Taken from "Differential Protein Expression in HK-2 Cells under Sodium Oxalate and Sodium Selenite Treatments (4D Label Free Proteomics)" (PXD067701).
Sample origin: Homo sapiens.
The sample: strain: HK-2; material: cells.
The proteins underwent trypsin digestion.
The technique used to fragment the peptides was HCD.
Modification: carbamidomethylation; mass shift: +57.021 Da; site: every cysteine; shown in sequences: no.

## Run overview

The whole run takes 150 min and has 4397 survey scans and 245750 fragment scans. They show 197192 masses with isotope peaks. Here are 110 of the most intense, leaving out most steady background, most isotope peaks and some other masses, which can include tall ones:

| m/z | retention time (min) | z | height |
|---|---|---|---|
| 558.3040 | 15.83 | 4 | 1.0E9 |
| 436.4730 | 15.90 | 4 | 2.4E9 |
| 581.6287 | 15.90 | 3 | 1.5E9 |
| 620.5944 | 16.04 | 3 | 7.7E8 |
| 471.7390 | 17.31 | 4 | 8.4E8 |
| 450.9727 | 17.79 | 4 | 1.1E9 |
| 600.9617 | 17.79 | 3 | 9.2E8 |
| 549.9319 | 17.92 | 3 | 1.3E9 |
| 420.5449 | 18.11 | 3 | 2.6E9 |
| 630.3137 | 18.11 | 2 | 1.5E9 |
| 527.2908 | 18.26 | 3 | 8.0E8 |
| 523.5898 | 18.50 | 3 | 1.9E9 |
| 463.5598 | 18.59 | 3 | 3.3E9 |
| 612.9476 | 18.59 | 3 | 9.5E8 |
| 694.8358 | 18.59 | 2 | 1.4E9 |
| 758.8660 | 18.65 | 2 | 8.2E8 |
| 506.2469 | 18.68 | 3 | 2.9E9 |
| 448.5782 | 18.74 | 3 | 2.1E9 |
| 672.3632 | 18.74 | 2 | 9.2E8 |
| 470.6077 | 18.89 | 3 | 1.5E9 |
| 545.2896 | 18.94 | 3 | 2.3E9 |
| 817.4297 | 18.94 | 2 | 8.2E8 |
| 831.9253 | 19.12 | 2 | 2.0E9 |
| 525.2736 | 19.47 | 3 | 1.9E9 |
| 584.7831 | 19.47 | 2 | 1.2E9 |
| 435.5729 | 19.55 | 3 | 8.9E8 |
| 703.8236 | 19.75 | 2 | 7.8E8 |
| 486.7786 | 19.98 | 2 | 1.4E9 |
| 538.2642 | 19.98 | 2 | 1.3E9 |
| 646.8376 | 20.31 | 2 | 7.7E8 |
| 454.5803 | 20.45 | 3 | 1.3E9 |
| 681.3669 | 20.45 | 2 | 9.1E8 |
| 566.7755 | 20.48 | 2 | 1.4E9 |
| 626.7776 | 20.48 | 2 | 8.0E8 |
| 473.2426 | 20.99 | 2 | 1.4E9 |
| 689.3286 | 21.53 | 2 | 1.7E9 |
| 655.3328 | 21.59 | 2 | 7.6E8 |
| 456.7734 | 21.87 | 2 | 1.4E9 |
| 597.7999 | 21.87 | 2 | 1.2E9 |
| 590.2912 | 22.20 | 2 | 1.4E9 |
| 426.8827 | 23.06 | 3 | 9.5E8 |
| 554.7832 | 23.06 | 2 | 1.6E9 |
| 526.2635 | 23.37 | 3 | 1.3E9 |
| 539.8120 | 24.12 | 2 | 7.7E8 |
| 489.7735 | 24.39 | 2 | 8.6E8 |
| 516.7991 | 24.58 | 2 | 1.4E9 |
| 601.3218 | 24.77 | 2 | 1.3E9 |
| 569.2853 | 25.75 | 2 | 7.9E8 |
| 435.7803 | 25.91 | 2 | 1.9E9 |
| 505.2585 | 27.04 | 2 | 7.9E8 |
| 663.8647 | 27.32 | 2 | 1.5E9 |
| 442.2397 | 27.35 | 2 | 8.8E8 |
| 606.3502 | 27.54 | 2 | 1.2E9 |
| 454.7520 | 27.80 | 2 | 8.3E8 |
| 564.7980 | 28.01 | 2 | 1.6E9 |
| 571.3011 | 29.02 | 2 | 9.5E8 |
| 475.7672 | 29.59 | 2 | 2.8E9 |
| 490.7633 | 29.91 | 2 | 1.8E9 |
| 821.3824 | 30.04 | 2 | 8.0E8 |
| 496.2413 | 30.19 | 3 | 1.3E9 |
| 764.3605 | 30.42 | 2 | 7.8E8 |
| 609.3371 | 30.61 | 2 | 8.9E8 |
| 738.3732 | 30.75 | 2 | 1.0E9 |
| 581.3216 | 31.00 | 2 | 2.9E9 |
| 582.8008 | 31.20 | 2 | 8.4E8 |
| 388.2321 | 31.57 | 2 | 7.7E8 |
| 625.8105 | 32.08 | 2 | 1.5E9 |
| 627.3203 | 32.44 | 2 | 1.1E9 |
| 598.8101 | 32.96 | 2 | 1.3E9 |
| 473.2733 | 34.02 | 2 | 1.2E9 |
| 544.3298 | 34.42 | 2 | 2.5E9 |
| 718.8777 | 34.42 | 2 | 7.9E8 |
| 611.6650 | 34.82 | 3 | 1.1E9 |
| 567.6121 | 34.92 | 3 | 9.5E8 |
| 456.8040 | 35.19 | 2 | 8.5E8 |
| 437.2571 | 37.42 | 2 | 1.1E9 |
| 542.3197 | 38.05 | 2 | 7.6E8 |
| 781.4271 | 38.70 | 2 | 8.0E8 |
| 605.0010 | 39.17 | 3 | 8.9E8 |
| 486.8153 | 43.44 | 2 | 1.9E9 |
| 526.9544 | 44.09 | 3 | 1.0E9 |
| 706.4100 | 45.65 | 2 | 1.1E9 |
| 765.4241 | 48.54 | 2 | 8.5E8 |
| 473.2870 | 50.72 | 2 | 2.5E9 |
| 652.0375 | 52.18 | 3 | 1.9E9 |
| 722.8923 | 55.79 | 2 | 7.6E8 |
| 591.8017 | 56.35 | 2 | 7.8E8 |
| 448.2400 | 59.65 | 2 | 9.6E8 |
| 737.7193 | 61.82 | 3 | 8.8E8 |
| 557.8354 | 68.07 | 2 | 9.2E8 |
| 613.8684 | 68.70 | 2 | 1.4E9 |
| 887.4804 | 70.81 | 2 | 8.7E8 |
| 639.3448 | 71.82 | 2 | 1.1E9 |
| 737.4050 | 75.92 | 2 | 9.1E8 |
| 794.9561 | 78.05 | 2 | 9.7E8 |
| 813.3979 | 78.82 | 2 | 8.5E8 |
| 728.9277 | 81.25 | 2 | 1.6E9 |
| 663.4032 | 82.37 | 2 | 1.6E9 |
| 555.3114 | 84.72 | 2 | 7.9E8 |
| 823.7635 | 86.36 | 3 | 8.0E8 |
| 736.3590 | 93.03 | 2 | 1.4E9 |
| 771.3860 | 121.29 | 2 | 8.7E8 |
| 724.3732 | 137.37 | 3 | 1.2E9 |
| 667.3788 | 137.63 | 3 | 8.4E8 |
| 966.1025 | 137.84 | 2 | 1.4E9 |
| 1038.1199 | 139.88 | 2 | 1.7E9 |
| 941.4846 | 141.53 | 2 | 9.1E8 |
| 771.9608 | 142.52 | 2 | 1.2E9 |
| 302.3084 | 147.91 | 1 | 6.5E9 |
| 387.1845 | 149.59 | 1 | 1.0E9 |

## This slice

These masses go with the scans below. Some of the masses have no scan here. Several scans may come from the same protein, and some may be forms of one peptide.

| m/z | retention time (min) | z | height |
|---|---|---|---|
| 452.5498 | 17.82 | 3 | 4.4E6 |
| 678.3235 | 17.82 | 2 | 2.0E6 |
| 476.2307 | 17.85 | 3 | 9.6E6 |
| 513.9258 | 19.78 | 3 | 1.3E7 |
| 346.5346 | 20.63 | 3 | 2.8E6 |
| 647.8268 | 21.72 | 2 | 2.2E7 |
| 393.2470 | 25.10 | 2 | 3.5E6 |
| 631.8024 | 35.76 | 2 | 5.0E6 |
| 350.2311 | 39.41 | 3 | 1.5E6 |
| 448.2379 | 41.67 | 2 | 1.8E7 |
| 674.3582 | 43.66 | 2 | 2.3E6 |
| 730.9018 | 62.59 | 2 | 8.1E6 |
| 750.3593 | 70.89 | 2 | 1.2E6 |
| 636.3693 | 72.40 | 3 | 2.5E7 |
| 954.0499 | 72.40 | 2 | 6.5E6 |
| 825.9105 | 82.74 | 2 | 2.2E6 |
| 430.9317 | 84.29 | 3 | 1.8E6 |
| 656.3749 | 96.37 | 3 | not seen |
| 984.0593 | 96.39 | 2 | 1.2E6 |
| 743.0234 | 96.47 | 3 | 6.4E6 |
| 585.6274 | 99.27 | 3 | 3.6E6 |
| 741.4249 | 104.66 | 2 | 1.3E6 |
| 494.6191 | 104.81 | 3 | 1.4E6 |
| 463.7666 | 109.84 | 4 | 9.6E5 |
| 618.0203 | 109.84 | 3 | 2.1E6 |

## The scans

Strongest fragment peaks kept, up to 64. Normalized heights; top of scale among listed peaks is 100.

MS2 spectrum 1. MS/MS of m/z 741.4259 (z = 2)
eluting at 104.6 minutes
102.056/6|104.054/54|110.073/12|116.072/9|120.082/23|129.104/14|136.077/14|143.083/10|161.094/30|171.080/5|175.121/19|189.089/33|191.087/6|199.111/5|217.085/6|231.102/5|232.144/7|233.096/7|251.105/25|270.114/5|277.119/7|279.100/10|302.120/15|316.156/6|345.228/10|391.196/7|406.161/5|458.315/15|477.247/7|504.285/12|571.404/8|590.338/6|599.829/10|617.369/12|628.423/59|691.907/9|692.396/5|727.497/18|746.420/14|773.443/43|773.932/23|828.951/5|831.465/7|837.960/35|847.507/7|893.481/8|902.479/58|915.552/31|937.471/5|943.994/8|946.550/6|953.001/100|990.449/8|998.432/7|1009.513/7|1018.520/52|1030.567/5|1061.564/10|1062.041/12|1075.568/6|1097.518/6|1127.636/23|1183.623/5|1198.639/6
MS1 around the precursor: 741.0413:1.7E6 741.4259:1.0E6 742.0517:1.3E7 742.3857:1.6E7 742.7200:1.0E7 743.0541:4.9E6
Annotation:
175.121 → y1 +R
232.144 → y2 +G
946.550 → y9
1198.639 → y11 +HD
599.829 → y11 2+
590.338 → b11 2+
110.073 → Imm-H
120.082 → Imm-F
Sequence: GLIHDVFQLVGAGR
Confidence in the match: possible
Protein: Endoplasmic reticulum aminopeptidase 2 (ERAP2, Q6P179), if the peptide is right

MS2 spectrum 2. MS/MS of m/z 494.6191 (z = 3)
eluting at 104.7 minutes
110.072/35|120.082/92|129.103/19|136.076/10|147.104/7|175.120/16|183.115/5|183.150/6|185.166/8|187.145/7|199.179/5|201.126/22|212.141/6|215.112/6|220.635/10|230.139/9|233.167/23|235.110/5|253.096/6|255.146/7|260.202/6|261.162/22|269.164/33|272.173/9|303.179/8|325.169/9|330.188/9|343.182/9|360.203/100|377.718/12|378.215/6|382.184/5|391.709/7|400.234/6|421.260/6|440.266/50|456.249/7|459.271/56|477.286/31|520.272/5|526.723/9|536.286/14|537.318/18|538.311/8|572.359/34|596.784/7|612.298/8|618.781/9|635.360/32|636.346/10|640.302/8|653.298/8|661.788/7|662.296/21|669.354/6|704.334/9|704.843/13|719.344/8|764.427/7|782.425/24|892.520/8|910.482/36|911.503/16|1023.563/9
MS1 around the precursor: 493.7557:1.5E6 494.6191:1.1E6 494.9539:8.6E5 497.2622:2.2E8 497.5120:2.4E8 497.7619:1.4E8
Annotation:
175.120 → y1 +R
303.179 → y3 +AG
360.203 → y4 +G
459.271 → y5 +V
230.139 → y5 2+
572.359 → y6 +L
421.260 → b4
536.286 → b5 +D
635.360 → b6 +V
782.425 → b7 +F
391.709 → b7 2+
910.482 → b8 +Q
1023.563 → b9 +L
215.112 → y2-NH3
253.096 → HD internal
110.072 → Imm-H
120.082 → Imm-F
Sequence: GLIHDVFQLVGAGR
Confidence in the match: confident
Protein: Endoplasmic reticulum aminopeptidase 2 (ERAP2, Q6P179)

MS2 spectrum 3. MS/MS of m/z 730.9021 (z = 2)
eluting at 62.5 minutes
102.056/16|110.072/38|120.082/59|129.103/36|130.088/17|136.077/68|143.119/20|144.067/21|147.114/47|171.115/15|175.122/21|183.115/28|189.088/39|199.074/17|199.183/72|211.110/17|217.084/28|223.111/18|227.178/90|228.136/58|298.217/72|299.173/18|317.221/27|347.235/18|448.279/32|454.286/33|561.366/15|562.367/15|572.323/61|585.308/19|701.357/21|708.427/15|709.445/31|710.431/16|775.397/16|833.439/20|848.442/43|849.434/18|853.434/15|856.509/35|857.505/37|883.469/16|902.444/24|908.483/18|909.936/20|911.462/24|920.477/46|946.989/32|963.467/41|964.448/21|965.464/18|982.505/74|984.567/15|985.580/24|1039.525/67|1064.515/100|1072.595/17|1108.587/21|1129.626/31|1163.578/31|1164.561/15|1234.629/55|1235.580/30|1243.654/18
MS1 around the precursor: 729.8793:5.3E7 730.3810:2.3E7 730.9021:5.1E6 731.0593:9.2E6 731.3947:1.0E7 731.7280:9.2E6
Annotation:
175.122 → y1 +R
572.323 → y5
701.357 → y6 +E
848.442 → y7 +F
963.467 → y8 +D
1064.515 → y9 +T
1163.578 → y10 +V
1234.629 → y11 +A
227.178 → b2 +IL
298.217 → b3 +A
199.183 → a2
102.056 → Imm-E
120.082 → Imm-F
Sequence: ILAVTDFEPTQAR
Confidence in the match: confident
Protein: Endoplasmic reticulum aminopeptidase 2 (ERAP2, Q6P179)

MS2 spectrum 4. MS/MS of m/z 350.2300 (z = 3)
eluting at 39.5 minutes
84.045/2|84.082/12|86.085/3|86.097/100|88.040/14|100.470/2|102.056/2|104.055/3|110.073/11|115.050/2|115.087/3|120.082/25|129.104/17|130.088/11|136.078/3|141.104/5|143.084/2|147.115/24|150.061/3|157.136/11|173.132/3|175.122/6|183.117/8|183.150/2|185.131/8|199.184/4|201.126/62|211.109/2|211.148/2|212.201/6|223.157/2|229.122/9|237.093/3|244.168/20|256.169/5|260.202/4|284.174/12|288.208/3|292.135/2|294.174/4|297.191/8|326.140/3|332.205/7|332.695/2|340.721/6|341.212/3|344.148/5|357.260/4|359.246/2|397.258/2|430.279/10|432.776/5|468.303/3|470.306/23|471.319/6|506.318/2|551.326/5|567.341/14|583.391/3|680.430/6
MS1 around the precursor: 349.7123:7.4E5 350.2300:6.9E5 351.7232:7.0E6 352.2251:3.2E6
Annotation:
175.122 → y1 +R
359.246 → y3 +IA
430.279 → y4 +A
567.341 → y5 +H
284.174 → y5 2+
680.430 → y6 +L
340.721 → y6 2+
397.258 → y7 2+ +L
432.776 → y8 2+ +A
468.303 → y9 2+ +A
185.131 → b2 +LA
256.169 → b3 +A
332.205 → y6-NH3 2+
157.136 → a2
86.097 → Imm-L/I
110.073 → Imm-H
Sequence: LAALLHAIAR
Confidence in the match: confident
Protein: Endoplasmic reticulum aminopeptidase 2 (ERAP2, Q6P179)

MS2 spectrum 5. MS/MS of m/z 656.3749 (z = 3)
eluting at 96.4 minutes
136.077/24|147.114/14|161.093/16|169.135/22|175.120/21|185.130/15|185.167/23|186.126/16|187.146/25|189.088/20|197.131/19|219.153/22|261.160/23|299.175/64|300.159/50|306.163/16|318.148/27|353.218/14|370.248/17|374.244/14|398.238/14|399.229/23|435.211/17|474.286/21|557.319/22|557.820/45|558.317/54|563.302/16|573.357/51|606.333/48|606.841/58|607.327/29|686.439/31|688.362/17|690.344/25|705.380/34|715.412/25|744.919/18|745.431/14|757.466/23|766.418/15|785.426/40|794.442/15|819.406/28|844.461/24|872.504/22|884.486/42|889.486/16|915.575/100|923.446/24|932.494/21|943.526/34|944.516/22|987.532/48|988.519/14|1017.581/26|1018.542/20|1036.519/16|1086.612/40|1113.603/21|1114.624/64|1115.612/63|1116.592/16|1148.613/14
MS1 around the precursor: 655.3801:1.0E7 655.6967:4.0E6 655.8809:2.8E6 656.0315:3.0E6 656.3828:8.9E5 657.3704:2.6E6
Annotation:
147.114 → y1 +K
261.160 → y2 +N
374.244 → y3 +I
715.412 → y7
844.461 → y8 +E
943.526 → y9 +V
300.159 → b3 +ADL
399.229 → b4 +V
606.333 → y12-NH3 2+
Sequence: ADLVIVGAEGVVENGGIINK
Confidence in the match: probable
Protein: Translation initiation factor eIF2B subunit alpha (EIF2B1, Q14232)

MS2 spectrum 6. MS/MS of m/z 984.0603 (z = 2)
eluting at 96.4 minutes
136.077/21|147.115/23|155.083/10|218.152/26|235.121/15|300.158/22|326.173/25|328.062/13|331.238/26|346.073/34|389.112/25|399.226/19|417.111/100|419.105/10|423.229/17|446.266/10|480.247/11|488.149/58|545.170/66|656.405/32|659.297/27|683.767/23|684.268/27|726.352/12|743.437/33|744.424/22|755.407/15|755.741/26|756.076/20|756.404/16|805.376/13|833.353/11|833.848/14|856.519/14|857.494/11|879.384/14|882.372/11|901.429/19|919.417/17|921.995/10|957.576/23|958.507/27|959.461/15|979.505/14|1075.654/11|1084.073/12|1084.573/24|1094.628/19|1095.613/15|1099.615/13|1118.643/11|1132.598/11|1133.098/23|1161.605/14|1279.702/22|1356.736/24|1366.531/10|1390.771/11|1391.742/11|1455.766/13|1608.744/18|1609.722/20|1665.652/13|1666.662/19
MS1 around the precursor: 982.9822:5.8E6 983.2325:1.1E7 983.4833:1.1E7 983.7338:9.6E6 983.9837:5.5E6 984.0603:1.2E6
Same neutral mass as scan 5, in a different charge state and at about the same time. Recurring here: scan 5's b3, b4 and y1.
Annotation:
147.115 → y1 +K
1099.615 → y11
1356.736 → y14 +GAE
1455.766 → y15 +V
300.158 → b3 +ADL
399.226 → b4 +V
Sequence: ADLVIVGAEGVVENGGIINK
Confidence in the match: probable
Protein: Translation initiation factor eIF2B subunit alpha (EIF2B1, Q14232)

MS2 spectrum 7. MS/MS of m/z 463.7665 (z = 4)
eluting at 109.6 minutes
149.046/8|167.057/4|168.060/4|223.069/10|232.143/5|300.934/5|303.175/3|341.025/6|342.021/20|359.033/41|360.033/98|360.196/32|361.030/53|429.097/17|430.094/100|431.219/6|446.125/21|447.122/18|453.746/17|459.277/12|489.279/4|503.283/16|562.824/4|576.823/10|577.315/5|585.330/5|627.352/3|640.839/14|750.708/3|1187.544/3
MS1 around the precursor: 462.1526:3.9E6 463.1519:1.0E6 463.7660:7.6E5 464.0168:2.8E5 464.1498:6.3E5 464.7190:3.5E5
Relative to scan 2, this peptide measures about 370.20 Da heavier. Recurring here: that scan's y3, y4 and y5. Moved by the same mass, divided by the ion's charge: scan 2's b7 2+ to 576.823 (b10 2+ here).
Annotation:
232.143 → y2 +GR
303.175 → y3 +A
360.196 → y4 +G
459.277 → y5 +V
453.746 → b8 2+
503.283 → b9 2+ +V
576.823 → b10 2+ +F
640.839 → b11 2+ +Q
Sequence: DRVGLIHDVFQLVGAGR
Confidence in the match: confident
Protein: Endoplasmic reticulum aminopeptidase 2 (ERAP2, Q6P179)

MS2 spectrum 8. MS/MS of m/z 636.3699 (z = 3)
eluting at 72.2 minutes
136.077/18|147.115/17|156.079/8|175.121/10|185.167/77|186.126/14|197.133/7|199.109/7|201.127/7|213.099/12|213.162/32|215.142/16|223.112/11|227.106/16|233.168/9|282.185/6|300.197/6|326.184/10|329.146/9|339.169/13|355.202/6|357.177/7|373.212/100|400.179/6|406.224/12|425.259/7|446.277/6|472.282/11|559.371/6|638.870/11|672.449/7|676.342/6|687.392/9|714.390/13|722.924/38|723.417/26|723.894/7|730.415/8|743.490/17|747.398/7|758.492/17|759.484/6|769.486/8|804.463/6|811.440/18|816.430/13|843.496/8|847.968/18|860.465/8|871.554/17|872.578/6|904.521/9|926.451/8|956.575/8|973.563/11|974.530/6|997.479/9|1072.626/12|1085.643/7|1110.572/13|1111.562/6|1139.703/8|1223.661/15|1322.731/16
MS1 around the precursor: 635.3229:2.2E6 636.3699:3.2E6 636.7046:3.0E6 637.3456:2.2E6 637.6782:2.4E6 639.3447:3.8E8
Annotation:
147.115 → y1 +K
373.212 → y3 +PE
472.282 → y4 +V
769.486 → y7 +ALL
638.870 → y11 2+
722.924 → y13 2+ +PA
804.463 → y14 2+ +Y
847.968 → y15 2+ +S
904.521 → y16 2+ +L
213.162 → b2 +VL
300.197 → b3 +S
1322.731 → b12
355.202 → y3-H2O
714.390 → y13-NH3 2+
282.185 → b3-H2O
185.167 → a2
199.109 → PE-CO internal
201.127 → LS internal
227.106 → PE internal
136.077 → Imm-Y
Sequence: VLSYPAHEQIALLVPEK
Confidence in the match: confident
Protein: Endoplasmic reticulum aminopeptidase 2 (ERAP2, Q6P179)

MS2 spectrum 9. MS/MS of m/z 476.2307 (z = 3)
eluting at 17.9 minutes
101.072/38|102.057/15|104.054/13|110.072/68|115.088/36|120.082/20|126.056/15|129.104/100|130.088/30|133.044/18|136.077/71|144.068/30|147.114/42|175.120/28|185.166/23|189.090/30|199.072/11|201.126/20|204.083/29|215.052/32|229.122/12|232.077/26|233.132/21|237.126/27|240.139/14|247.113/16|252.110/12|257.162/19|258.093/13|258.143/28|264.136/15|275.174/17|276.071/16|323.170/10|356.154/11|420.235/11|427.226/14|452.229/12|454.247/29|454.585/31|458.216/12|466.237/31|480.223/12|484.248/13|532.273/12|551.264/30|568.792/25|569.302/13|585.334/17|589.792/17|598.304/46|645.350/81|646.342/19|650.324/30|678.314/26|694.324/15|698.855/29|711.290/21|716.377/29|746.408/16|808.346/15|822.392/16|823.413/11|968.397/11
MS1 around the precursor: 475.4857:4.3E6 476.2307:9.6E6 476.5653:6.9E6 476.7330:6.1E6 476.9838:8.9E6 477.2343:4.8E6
Annotation:
147.114 → y1 +K
275.174 → y2 +Q
645.350 → y5 +PCI
323.170 → y5 2+
716.377 → y6 +A
427.226 → y7 2+ +H
484.248 → y8 2+ +N
598.304 → y10 2+ +DL
678.314 → y11 2+ +C
232.077 → b2 +AC
711.290 → b6
356.154 → b6 2+
129.104 → y1-H2O
130.088 → y1-NH3
257.162 → y2-H2O
258.143 → y2-NH3
532.273 → y9-NH3 2+
589.792 → y10-NH3 2+
204.083 → a2
480.223 → DLNH internal
101.072 → Imm-Q
110.072 → Imm-H
133.044 → Imm-C(cam)
Sequence: ACDLNHAPCIQK
Confidence in the match: confident
Protein: Endoplasmic reticulum aminopeptidase 2 (ERAP2, Q6P179)

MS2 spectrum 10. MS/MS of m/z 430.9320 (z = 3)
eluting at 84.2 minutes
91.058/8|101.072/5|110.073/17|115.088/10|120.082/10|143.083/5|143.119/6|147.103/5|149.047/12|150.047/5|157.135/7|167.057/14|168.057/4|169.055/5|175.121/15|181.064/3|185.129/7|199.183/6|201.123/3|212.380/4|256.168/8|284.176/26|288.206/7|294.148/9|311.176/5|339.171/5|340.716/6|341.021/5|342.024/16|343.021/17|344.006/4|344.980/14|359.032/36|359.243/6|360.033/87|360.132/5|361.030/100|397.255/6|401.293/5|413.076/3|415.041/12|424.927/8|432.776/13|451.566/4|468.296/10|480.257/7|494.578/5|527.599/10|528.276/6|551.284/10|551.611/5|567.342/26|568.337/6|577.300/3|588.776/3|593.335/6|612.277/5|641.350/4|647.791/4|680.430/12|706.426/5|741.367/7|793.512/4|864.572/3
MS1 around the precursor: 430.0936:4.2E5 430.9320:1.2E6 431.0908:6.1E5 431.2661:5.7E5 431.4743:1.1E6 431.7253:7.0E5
Relative to scan 4, this peptide measures about 242.11 Da heavier. Recurring here: scan 4's y3, y5, y5 2+, y6, y6 2+, y7 2+, y8 2+ and y9 2+.
Annotation:
175.121 → y1 +R
359.243 → y3 +IA
567.342 → y5 +HA
284.176 → y5 2+
680.430 → y6 +L
340.716 → y6 2+
793.512 → y7 +L
397.255 → y7 2+
432.776 → y8 2+ +A
468.296 → y9 2+ +A
339.171 → b3-NH3
480.257 → b5-H2O
706.426 → b7-H2O
101.072 → a1
424.927 → precursor-H2O 3+
256.168 → LAA internal
110.073 → Imm-H
Sequence: QNLAALLHAIAR
Confidence in the match: confident
Protein: Endoplasmic reticulum aminopeptidase 2 (ERAP2, Q6P179)

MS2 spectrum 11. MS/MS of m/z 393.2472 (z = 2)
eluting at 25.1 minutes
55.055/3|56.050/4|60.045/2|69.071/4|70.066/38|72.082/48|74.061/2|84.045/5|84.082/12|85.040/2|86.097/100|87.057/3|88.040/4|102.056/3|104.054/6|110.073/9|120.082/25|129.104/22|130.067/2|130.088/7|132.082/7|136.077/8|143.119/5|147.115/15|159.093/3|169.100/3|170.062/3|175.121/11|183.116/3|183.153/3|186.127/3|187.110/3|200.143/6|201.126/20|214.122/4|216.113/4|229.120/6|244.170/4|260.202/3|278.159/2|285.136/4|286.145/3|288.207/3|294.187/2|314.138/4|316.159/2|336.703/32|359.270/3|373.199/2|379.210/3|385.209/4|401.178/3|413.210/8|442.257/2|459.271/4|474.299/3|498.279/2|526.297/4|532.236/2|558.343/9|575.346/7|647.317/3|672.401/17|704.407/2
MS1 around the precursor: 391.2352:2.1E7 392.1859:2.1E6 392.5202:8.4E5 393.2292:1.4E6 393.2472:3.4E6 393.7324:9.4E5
Annotation:
147.115 → y1 +K
260.202 → y2 +L
359.270 → y3 +V
474.299 → y4 +D
575.346 → y5 +T
672.401 → y6 +P
336.703 → y6 2+
526.297 → b5
129.104 → y1-H2O
130.088 → y1-NH3
294.187 → b3-H2O
183.153 → a2
314.138 → PTD internal
413.210 → PTDV internal
70.066 → Imm-P
72.082 → Imm-V
74.061 → Imm-T
84.082 → Imm-K-NH3
86.097 → Imm-L/I
88.040 → Imm-D
Sequence: IPTDVLK
Confidence in the match: confident
Protein: Endoplasmic reticulum aminopeptidase 2 (ERAP2, Q6P179)

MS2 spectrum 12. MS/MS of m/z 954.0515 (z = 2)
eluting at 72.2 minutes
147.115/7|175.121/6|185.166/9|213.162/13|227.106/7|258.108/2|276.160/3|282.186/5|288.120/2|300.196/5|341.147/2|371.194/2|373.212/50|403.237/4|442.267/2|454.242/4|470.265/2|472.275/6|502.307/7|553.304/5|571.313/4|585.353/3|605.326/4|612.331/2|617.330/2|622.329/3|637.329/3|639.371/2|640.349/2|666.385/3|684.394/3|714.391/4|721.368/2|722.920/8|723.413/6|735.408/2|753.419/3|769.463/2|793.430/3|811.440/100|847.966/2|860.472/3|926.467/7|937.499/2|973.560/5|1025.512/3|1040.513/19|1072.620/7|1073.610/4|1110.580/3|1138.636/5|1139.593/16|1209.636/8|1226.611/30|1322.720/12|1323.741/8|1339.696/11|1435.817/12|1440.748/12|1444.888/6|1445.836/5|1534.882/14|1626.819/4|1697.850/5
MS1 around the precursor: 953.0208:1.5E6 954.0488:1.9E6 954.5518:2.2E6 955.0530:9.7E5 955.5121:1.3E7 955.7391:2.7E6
Same neutral mass as scan 8, at another charge and at about the same time. Shared peaks include that scan's b2, b3, b12, y1, y3, y4, y13 2+ and y15 2+.
Annotation:
147.115 → y1 +K
276.160 → y2 +E
373.212 → y3 +P
472.275 → y4 +V
722.920 → y13 2+
847.966 → y15 2+ +SY
213.162 → b2 +VL
300.196 → b3 +S
1025.512 → b9
1209.636 → b11 +IA
605.326 → b11 2+
1322.720 → b12 +L
1435.817 → b13 +L
1534.882 → b14 +V
714.391 → y13-NH3 2+
282.186 → b3-H2O
185.166 → a2
371.194 → EQI internal
Sequence: VLSYPAHEQIALLVPEK
Confidence in the match: confident
Protein: Endoplasmic reticulum aminopeptidase 2 (ERAP2, Q6P179)

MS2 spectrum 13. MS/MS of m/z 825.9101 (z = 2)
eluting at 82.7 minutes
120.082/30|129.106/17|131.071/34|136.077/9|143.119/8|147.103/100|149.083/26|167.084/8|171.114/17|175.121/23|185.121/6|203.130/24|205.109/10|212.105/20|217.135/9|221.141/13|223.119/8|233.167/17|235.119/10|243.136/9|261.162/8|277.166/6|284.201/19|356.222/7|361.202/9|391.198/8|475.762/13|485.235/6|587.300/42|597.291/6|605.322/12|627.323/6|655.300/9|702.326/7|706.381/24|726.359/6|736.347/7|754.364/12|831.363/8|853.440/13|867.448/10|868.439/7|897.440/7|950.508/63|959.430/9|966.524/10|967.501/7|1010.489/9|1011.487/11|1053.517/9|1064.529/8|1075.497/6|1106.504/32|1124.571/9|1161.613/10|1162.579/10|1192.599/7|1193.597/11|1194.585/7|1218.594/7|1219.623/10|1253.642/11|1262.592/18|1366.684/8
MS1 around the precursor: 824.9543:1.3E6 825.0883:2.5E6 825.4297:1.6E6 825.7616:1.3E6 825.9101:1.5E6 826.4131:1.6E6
Annotation:
175.121 → y1 +R
361.202 → y2 +W
587.300 → y4 +PE
702.326 → y5 +D
831.363 → y6 +E
959.430 → y7 +Q
1106.504 → y8 +F
1262.592 → y10 +GV
261.162 → b2 +FL
233.167 → a2
120.082 → Imm-F
Sequence: FLQGVFQEDPEWR
Confidence in the match: confident
Protein: Endoplasmic reticulum aminopeptidase 2 (ERAP2, Q6P179)

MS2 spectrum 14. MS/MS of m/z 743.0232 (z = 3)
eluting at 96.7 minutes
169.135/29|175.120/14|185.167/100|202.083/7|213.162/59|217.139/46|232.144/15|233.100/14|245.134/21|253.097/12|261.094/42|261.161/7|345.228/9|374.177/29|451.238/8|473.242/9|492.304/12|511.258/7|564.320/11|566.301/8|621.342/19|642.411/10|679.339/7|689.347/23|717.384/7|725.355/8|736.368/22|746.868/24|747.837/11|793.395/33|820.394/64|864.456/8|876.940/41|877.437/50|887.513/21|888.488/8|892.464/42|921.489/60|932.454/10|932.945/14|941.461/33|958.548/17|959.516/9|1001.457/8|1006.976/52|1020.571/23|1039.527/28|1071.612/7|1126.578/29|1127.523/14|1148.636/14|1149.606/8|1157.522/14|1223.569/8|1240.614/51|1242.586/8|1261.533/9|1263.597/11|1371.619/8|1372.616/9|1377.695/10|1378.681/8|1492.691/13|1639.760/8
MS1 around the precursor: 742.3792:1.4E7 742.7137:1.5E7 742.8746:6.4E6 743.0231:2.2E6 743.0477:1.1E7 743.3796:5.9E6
Annotation:
261.161 → y2 +NK
511.258 → y4 +SY
1001.457 → y8
1261.533 → y10 +EM
725.355 → b7
1371.619 → y11-H2O
1372.616 → y11-NH3
Sequence: PAETPTQIQEMFDEVSYNK
Confidence in the match: unlikely
Close rivals: PREPCGGLGGTGSAGGGGDANGGLR (unlikely)
Protein: Endoplasmic reticulum aminopeptidase 2 (ERAP2, Q6P179), if the peptide is right

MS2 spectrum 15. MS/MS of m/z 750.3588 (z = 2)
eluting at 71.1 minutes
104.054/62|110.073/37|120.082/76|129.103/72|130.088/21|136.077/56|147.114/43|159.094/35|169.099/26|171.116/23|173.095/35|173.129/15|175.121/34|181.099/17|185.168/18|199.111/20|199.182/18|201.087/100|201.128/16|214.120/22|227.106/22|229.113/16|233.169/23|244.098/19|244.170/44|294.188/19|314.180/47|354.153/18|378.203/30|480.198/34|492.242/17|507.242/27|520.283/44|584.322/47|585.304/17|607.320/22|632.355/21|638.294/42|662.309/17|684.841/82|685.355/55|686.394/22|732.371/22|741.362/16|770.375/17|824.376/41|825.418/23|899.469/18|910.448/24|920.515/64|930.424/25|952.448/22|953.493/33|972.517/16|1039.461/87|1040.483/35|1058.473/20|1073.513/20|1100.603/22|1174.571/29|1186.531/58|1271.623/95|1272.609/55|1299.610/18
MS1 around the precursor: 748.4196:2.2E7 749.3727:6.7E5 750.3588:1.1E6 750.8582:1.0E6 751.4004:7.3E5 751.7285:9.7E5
Annotation:
147.114 → y1 +K
378.203 → y4 +SSG
507.242 → y5 +E
638.294 → y6 +M
824.376 → y7 +W
1039.461 → y9 +SQ
1186.531 → y10 +F
1299.610 → y11 +L
201.087 → b2 +AE
314.180 → b3 +L
129.103 → y1-H2O
130.088 → y1-NH3
173.095 → a2
104.054 → Imm-M
120.082 → Imm-F
159.094 → Imm-W
Sequence: AELFSQWMESSGK
Confidence in the match: confident
Protein: Endoplasmic reticulum aminopeptidase 2 (ERAP2, Q6P179)

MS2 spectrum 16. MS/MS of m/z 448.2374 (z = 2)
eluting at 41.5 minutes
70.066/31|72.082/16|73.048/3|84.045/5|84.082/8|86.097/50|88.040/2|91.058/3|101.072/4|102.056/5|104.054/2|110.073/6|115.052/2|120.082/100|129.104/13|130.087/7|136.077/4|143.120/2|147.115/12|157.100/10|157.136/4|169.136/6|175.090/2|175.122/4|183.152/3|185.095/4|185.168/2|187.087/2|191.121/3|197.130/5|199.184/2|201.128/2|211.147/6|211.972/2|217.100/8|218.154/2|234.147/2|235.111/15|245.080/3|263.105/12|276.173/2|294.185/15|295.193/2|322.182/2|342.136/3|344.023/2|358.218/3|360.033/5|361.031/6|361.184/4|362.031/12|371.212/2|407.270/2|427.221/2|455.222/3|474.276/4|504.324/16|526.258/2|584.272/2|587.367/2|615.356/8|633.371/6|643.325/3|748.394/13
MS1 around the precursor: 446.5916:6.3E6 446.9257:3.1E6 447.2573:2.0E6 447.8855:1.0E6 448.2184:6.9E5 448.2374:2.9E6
Annotation:
147.115 → y1 +K
294.185 → y2 +F
407.270 → y3 +L
504.324 → y4 +P
633.371 → y5 +E
748.394 → y6 +D
263.105 → b2 +FD
129.104 → y1-H2O
130.087 → y1-NH3
276.173 → y2-H2O
615.356 → y5-H2O
584.272 → b5-H2O
235.111 → a2
183.152 → PL-CO internal
211.147 → PL internal
245.080 → DE internal
342.136 → DEP internal
358.218 → PLF internal
455.222 → DEPL internal
70.066 → Imm-P
84.045 → Imm-E-H2O
84.082 → Imm-K-NH3
86.097 → Imm-L/I
88.040 → Imm-D
102.056 → Imm-E
120.082 → Imm-F
Sequence: FDEPLFK
Confidence in the match: confident
Protein: Endoplasmic reticulum aminopeptidase 2 (ERAP2, Q6P179)

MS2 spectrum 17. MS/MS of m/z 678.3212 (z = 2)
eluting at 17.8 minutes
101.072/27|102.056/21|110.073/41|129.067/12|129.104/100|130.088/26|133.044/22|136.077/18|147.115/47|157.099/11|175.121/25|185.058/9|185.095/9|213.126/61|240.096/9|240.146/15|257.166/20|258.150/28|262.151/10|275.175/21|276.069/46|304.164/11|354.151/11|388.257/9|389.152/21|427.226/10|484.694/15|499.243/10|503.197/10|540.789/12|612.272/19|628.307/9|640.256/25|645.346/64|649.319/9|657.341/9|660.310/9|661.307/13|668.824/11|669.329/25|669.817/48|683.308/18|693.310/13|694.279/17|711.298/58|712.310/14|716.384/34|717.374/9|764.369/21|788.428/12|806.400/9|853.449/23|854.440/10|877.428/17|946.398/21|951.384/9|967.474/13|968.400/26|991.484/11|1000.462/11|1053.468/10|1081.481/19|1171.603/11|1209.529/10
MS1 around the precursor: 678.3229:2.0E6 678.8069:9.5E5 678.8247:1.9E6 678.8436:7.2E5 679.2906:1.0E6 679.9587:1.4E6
Relative to scan 9, the neutral mass is about 71.04 Da lighter. Recurring here: that scan's y1, y2, y5, y6 and y7 2+. Shifted by that mass: scan 9's b6 to 640.256 (b5 here).
Annotation:
147.115 → y1 +K
275.175 → y2 +Q
388.257 → y3 +I
645.346 → y5 +PC
716.384 → y6 +A
853.449 → y7 +H
427.226 → y7 2+
967.474 → y8 +N
540.789 → y9 2+ +L
276.069 → b2 +CD
389.152 → b3 +L
503.197 → b4 +N
640.256 → b5 +H
711.298 → b6 +A
484.694 → b8 2+ +PC
1081.481 → b9 +I
1209.529 → b10 +Q
129.104 → y1-H2O
130.088 → y1-NH3
257.166 → y2-H2O
258.150 → y2-NH3
694.279 → b6-NH3
133.044 → a1
1053.468 → a9
669.817 → precursor-NH3 2+
499.243 → PCIQ internal
101.072 → Imm-Q
110.073 → Imm-H
Sequence: CDLNHAPCIQK
Confidence in the match: confident
Protein: Endoplasmic reticulum aminopeptidase 2 (ERAP2, Q6P179)

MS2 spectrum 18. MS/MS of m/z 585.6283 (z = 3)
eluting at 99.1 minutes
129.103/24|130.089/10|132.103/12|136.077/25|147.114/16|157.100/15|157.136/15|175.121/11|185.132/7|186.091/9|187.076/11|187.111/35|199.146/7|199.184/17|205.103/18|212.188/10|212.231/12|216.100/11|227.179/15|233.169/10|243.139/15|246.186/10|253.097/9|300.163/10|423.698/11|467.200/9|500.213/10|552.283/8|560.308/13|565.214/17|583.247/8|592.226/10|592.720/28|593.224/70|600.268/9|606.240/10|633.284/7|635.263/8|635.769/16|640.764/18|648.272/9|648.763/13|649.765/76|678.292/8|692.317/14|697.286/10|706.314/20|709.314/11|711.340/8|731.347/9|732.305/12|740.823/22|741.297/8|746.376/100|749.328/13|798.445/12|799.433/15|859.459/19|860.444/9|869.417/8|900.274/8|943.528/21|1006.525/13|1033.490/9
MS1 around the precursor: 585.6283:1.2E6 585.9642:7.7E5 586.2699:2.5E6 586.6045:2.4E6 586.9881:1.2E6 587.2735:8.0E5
Annotation:
147.114 → y1 +K
246.186 → y2 +V
560.308 → y5 +NAE
746.376 → y7 +GE
859.459 → y8 +L
1006.525 → y9 +F
565.214 → b5
678.292 → b6 +L
749.328 → b7 +A
129.103 → y1-H2O
130.089 → y1-NH3
732.305 → b7-NH3
205.103 → a2
Sequence: MTSNMLAFLGENAEVK
Confidence in the match: confident
Protein: Endoplasmic reticulum aminopeptidase 2 (ERAP2, Q6P179)

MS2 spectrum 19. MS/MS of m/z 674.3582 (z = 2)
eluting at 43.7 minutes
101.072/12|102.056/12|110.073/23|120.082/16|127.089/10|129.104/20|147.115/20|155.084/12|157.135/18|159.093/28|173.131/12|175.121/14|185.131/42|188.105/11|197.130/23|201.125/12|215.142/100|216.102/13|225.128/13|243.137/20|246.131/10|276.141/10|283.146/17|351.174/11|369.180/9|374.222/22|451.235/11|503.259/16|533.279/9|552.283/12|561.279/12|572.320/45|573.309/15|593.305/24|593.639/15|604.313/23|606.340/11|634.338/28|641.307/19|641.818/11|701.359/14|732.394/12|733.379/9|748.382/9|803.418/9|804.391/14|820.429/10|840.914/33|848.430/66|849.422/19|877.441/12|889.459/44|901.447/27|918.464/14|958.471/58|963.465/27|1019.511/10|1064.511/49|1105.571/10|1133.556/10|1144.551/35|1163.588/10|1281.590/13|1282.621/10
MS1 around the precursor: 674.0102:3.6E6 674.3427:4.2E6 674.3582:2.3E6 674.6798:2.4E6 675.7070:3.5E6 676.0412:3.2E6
Against scan 3, this peptide measures about 113.09 Da lighter. Recurring here: that scan's y1, y5, y6, y7, y8, y9 and y10. Shifted by that mass: that scan's b3 to 185.131 (b2 here).
Annotation:
175.121 → y1 +R
374.222 → y3 +QA
572.320 → y5 +PT
701.359 → y6 +E
848.430 → y7 +F
963.465 → y8 +D
1064.511 → y9 +T
1163.588 → y10 +V
185.131 → b2 +LA
157.135 → a2
101.072 → Imm-Q
102.056 → Imm-E
120.082 → Imm-F
Sequence: LAVTDFEPTQAR
Confidence in the match: confident
Protein: Endoplasmic reticulum aminopeptidase 2 (ERAP2, Q6P179)

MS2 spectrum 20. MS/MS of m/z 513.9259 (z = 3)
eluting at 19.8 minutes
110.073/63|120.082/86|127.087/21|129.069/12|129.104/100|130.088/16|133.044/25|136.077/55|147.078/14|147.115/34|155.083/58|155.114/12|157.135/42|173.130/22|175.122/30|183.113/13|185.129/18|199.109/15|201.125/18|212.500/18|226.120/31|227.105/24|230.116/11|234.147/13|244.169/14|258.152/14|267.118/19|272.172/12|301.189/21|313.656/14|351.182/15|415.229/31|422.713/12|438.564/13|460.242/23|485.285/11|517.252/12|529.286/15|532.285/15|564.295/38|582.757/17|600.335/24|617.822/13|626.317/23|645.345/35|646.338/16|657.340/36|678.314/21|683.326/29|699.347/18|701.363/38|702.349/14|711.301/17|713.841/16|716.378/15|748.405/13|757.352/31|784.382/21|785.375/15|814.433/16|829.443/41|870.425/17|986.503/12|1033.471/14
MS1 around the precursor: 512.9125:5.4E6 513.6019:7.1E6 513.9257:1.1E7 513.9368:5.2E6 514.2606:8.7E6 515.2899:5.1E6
Against scan 9, this peptide measures about 113.09 Da heavier. Shared peaks include scan 9's y1, y5, y6 and y11 2+.
Annotation:
147.115 → y1 +K
645.345 → y5
716.378 → y6 +A
678.314 → y11 2+
713.841 → y12 2+ +A
185.129 → b2 +LA
129.104 → y1-H2O
130.088 → y1-NH3
258.152 → y2-NH3
699.347 → y6-NH3
532.285 → y9-NH3 2+
157.135 → a2
110.073 → Imm-H
133.044 → Imm-C(cam)
Sequence: LACDLNHAPCIQK
Confidence in the match: probable
Protein: Endoplasmic reticulum aminopeptidase 2 (ERAP2, Q6P179)

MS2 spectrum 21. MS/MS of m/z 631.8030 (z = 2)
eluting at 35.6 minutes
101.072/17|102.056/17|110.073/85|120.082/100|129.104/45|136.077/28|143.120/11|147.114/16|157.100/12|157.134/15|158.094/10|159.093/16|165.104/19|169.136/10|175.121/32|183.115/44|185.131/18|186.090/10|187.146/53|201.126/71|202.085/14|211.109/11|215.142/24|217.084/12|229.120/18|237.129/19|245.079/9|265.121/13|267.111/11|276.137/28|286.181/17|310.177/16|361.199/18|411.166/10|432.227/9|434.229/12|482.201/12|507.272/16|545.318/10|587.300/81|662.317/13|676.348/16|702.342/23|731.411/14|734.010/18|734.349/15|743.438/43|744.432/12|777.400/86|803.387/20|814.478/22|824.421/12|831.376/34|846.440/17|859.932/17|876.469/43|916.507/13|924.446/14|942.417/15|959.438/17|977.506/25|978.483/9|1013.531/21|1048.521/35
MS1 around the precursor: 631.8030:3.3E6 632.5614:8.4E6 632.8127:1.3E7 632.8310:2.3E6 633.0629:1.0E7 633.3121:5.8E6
Against scan 13, the neutral mass is about 388.21 Da lighter. Recurring here: scan 13's y1, y2, y4, y5, y6 and y7.
Annotation:
175.121 → y1 +R
361.199 → y2 +W
587.300 → y4 +PE
702.342 → y5 +D
831.376 → y6 +E
959.438 → y7 +Q
157.100 → b2 +GV
432.227 → b4 +FQ
158.094 → y1-NH3
942.417 → y7-NH3
129.104 → a2
101.072 → Imm-Q
102.056 → Imm-E
120.082 → Imm-F
159.093 → Imm-W
Sequence: GVFQEDPEWR
Confidence in the match: confident
Protein: Endoplasmic reticulum aminopeptidase 2 (ERAP2, Q6P179)

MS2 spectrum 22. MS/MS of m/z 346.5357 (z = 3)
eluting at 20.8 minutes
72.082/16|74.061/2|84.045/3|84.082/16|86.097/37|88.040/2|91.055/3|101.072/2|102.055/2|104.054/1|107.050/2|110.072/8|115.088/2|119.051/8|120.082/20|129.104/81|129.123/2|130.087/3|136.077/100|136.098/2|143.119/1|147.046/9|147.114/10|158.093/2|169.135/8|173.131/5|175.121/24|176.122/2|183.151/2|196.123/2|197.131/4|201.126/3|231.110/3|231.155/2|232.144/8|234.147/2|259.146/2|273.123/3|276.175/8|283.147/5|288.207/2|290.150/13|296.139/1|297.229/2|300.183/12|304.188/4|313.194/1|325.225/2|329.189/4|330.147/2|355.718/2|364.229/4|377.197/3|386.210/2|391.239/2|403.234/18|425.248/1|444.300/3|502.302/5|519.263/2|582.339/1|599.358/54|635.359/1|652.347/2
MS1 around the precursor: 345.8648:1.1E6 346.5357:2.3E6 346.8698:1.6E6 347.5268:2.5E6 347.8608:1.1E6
Annotation:
175.121 → y1 +R
290.150 → y2 +D
403.234 → y3 +I
502.302 → y4 +V
599.358 → y5 +P
300.183 → y5 2+
364.229 → y6 2+ +K
635.359 → b5
158.093 → y1-NH3
273.123 → y2-NH3
386.210 → y3-NH3
355.718 → y6-NH3 2+
519.263 → b4-NH3
283.147 → a2
169.135 → PV-CO internal
197.131 → PV internal
276.175 → FK internal
325.225 → KPV internal
72.082 → Imm-V
84.082 → Imm-K-NH3
86.097 → Imm-L/I
88.040 → Imm-D
120.082 → Imm-F
136.077 → Imm-Y
Sequence: YFKPVIDR
Confidence in the match: confident
Protein: Endoplasmic reticulum aminopeptidase 2 (ERAP2, Q6P179)

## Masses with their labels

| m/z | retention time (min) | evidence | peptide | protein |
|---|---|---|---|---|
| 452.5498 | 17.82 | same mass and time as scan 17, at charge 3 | CDLNHAPCIQK | ERAP2 |
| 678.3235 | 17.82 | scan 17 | CDLNHAPCIQK | ERAP2 |
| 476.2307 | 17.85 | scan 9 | ACDLNHAPCIQK | ERAP2 |
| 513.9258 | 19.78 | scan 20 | LACDLNHAPCIQK | ERAP2 |
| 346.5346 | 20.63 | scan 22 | YFKPVIDR | ERAP2 |
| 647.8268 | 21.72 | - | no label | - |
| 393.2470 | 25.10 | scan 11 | IPTDVLK | ERAP2 |
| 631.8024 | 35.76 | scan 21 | GVFQEDPEWR | ERAP2 |
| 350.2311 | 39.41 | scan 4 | LAALLHAIAR | ERAP2 |
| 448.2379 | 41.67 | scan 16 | FDEPLFK | ERAP2 |
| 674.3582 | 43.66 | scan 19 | LAVTDFEPTQAR | ERAP2 |
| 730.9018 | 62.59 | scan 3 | ILAVTDFEPTQAR | ERAP2 |
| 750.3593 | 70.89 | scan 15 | AELFSQWMESSGK | ERAP2 |
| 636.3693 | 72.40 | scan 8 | VLSYPAHEQIALLVPEK | ERAP2 |
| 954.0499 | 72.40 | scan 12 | VLSYPAHEQIALLVPEK | ERAP2 |
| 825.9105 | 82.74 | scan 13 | FLQGVFQEDPEWR | ERAP2 |
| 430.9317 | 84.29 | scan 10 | QNLAALLHAIAR | ERAP2 |
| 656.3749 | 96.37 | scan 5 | ADLVIVGAEGVVENGGIINK | EIF2B1 |
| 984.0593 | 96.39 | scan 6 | ADLVIVGAEGVVENGGIINK | EIF2B1 |
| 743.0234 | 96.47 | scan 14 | PAETPTQIQEMFDEVSYNK (only a guess) | ERAP2, if the peptide is right |
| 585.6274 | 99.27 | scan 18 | MTSNMLAFLGENAEVK | ERAP2 |
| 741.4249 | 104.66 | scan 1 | GLIHDVFQLVGAGR (uncertain) | ERAP2, if the peptide is right |
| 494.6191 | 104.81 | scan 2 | GLIHDVFQLVGAGR | ERAP2 |
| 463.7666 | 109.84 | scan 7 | DRVGLIHDVFQLVGAGR | ERAP2 |
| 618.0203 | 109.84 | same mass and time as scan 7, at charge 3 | DRVGLIHDVFQLVGAGR | ERAP2 |

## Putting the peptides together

- Scans 2, 3, 4, 7, 8, 9, 10, 11, 12, 13, 15, 16, 17, 18, 19, 20, 21 and 22: 17 peptides of Endoplasmic reticulum aminopeptidase 2 (ERAP2, Q6P179). These scans cover residues 139-155, 193-205, 211-217, 520-535, 566-578, 658-674, 729-736, 757-769, 771-783, 786-792 and 853-864 of its 960 residues. Scans 1 and 14 may belong here too.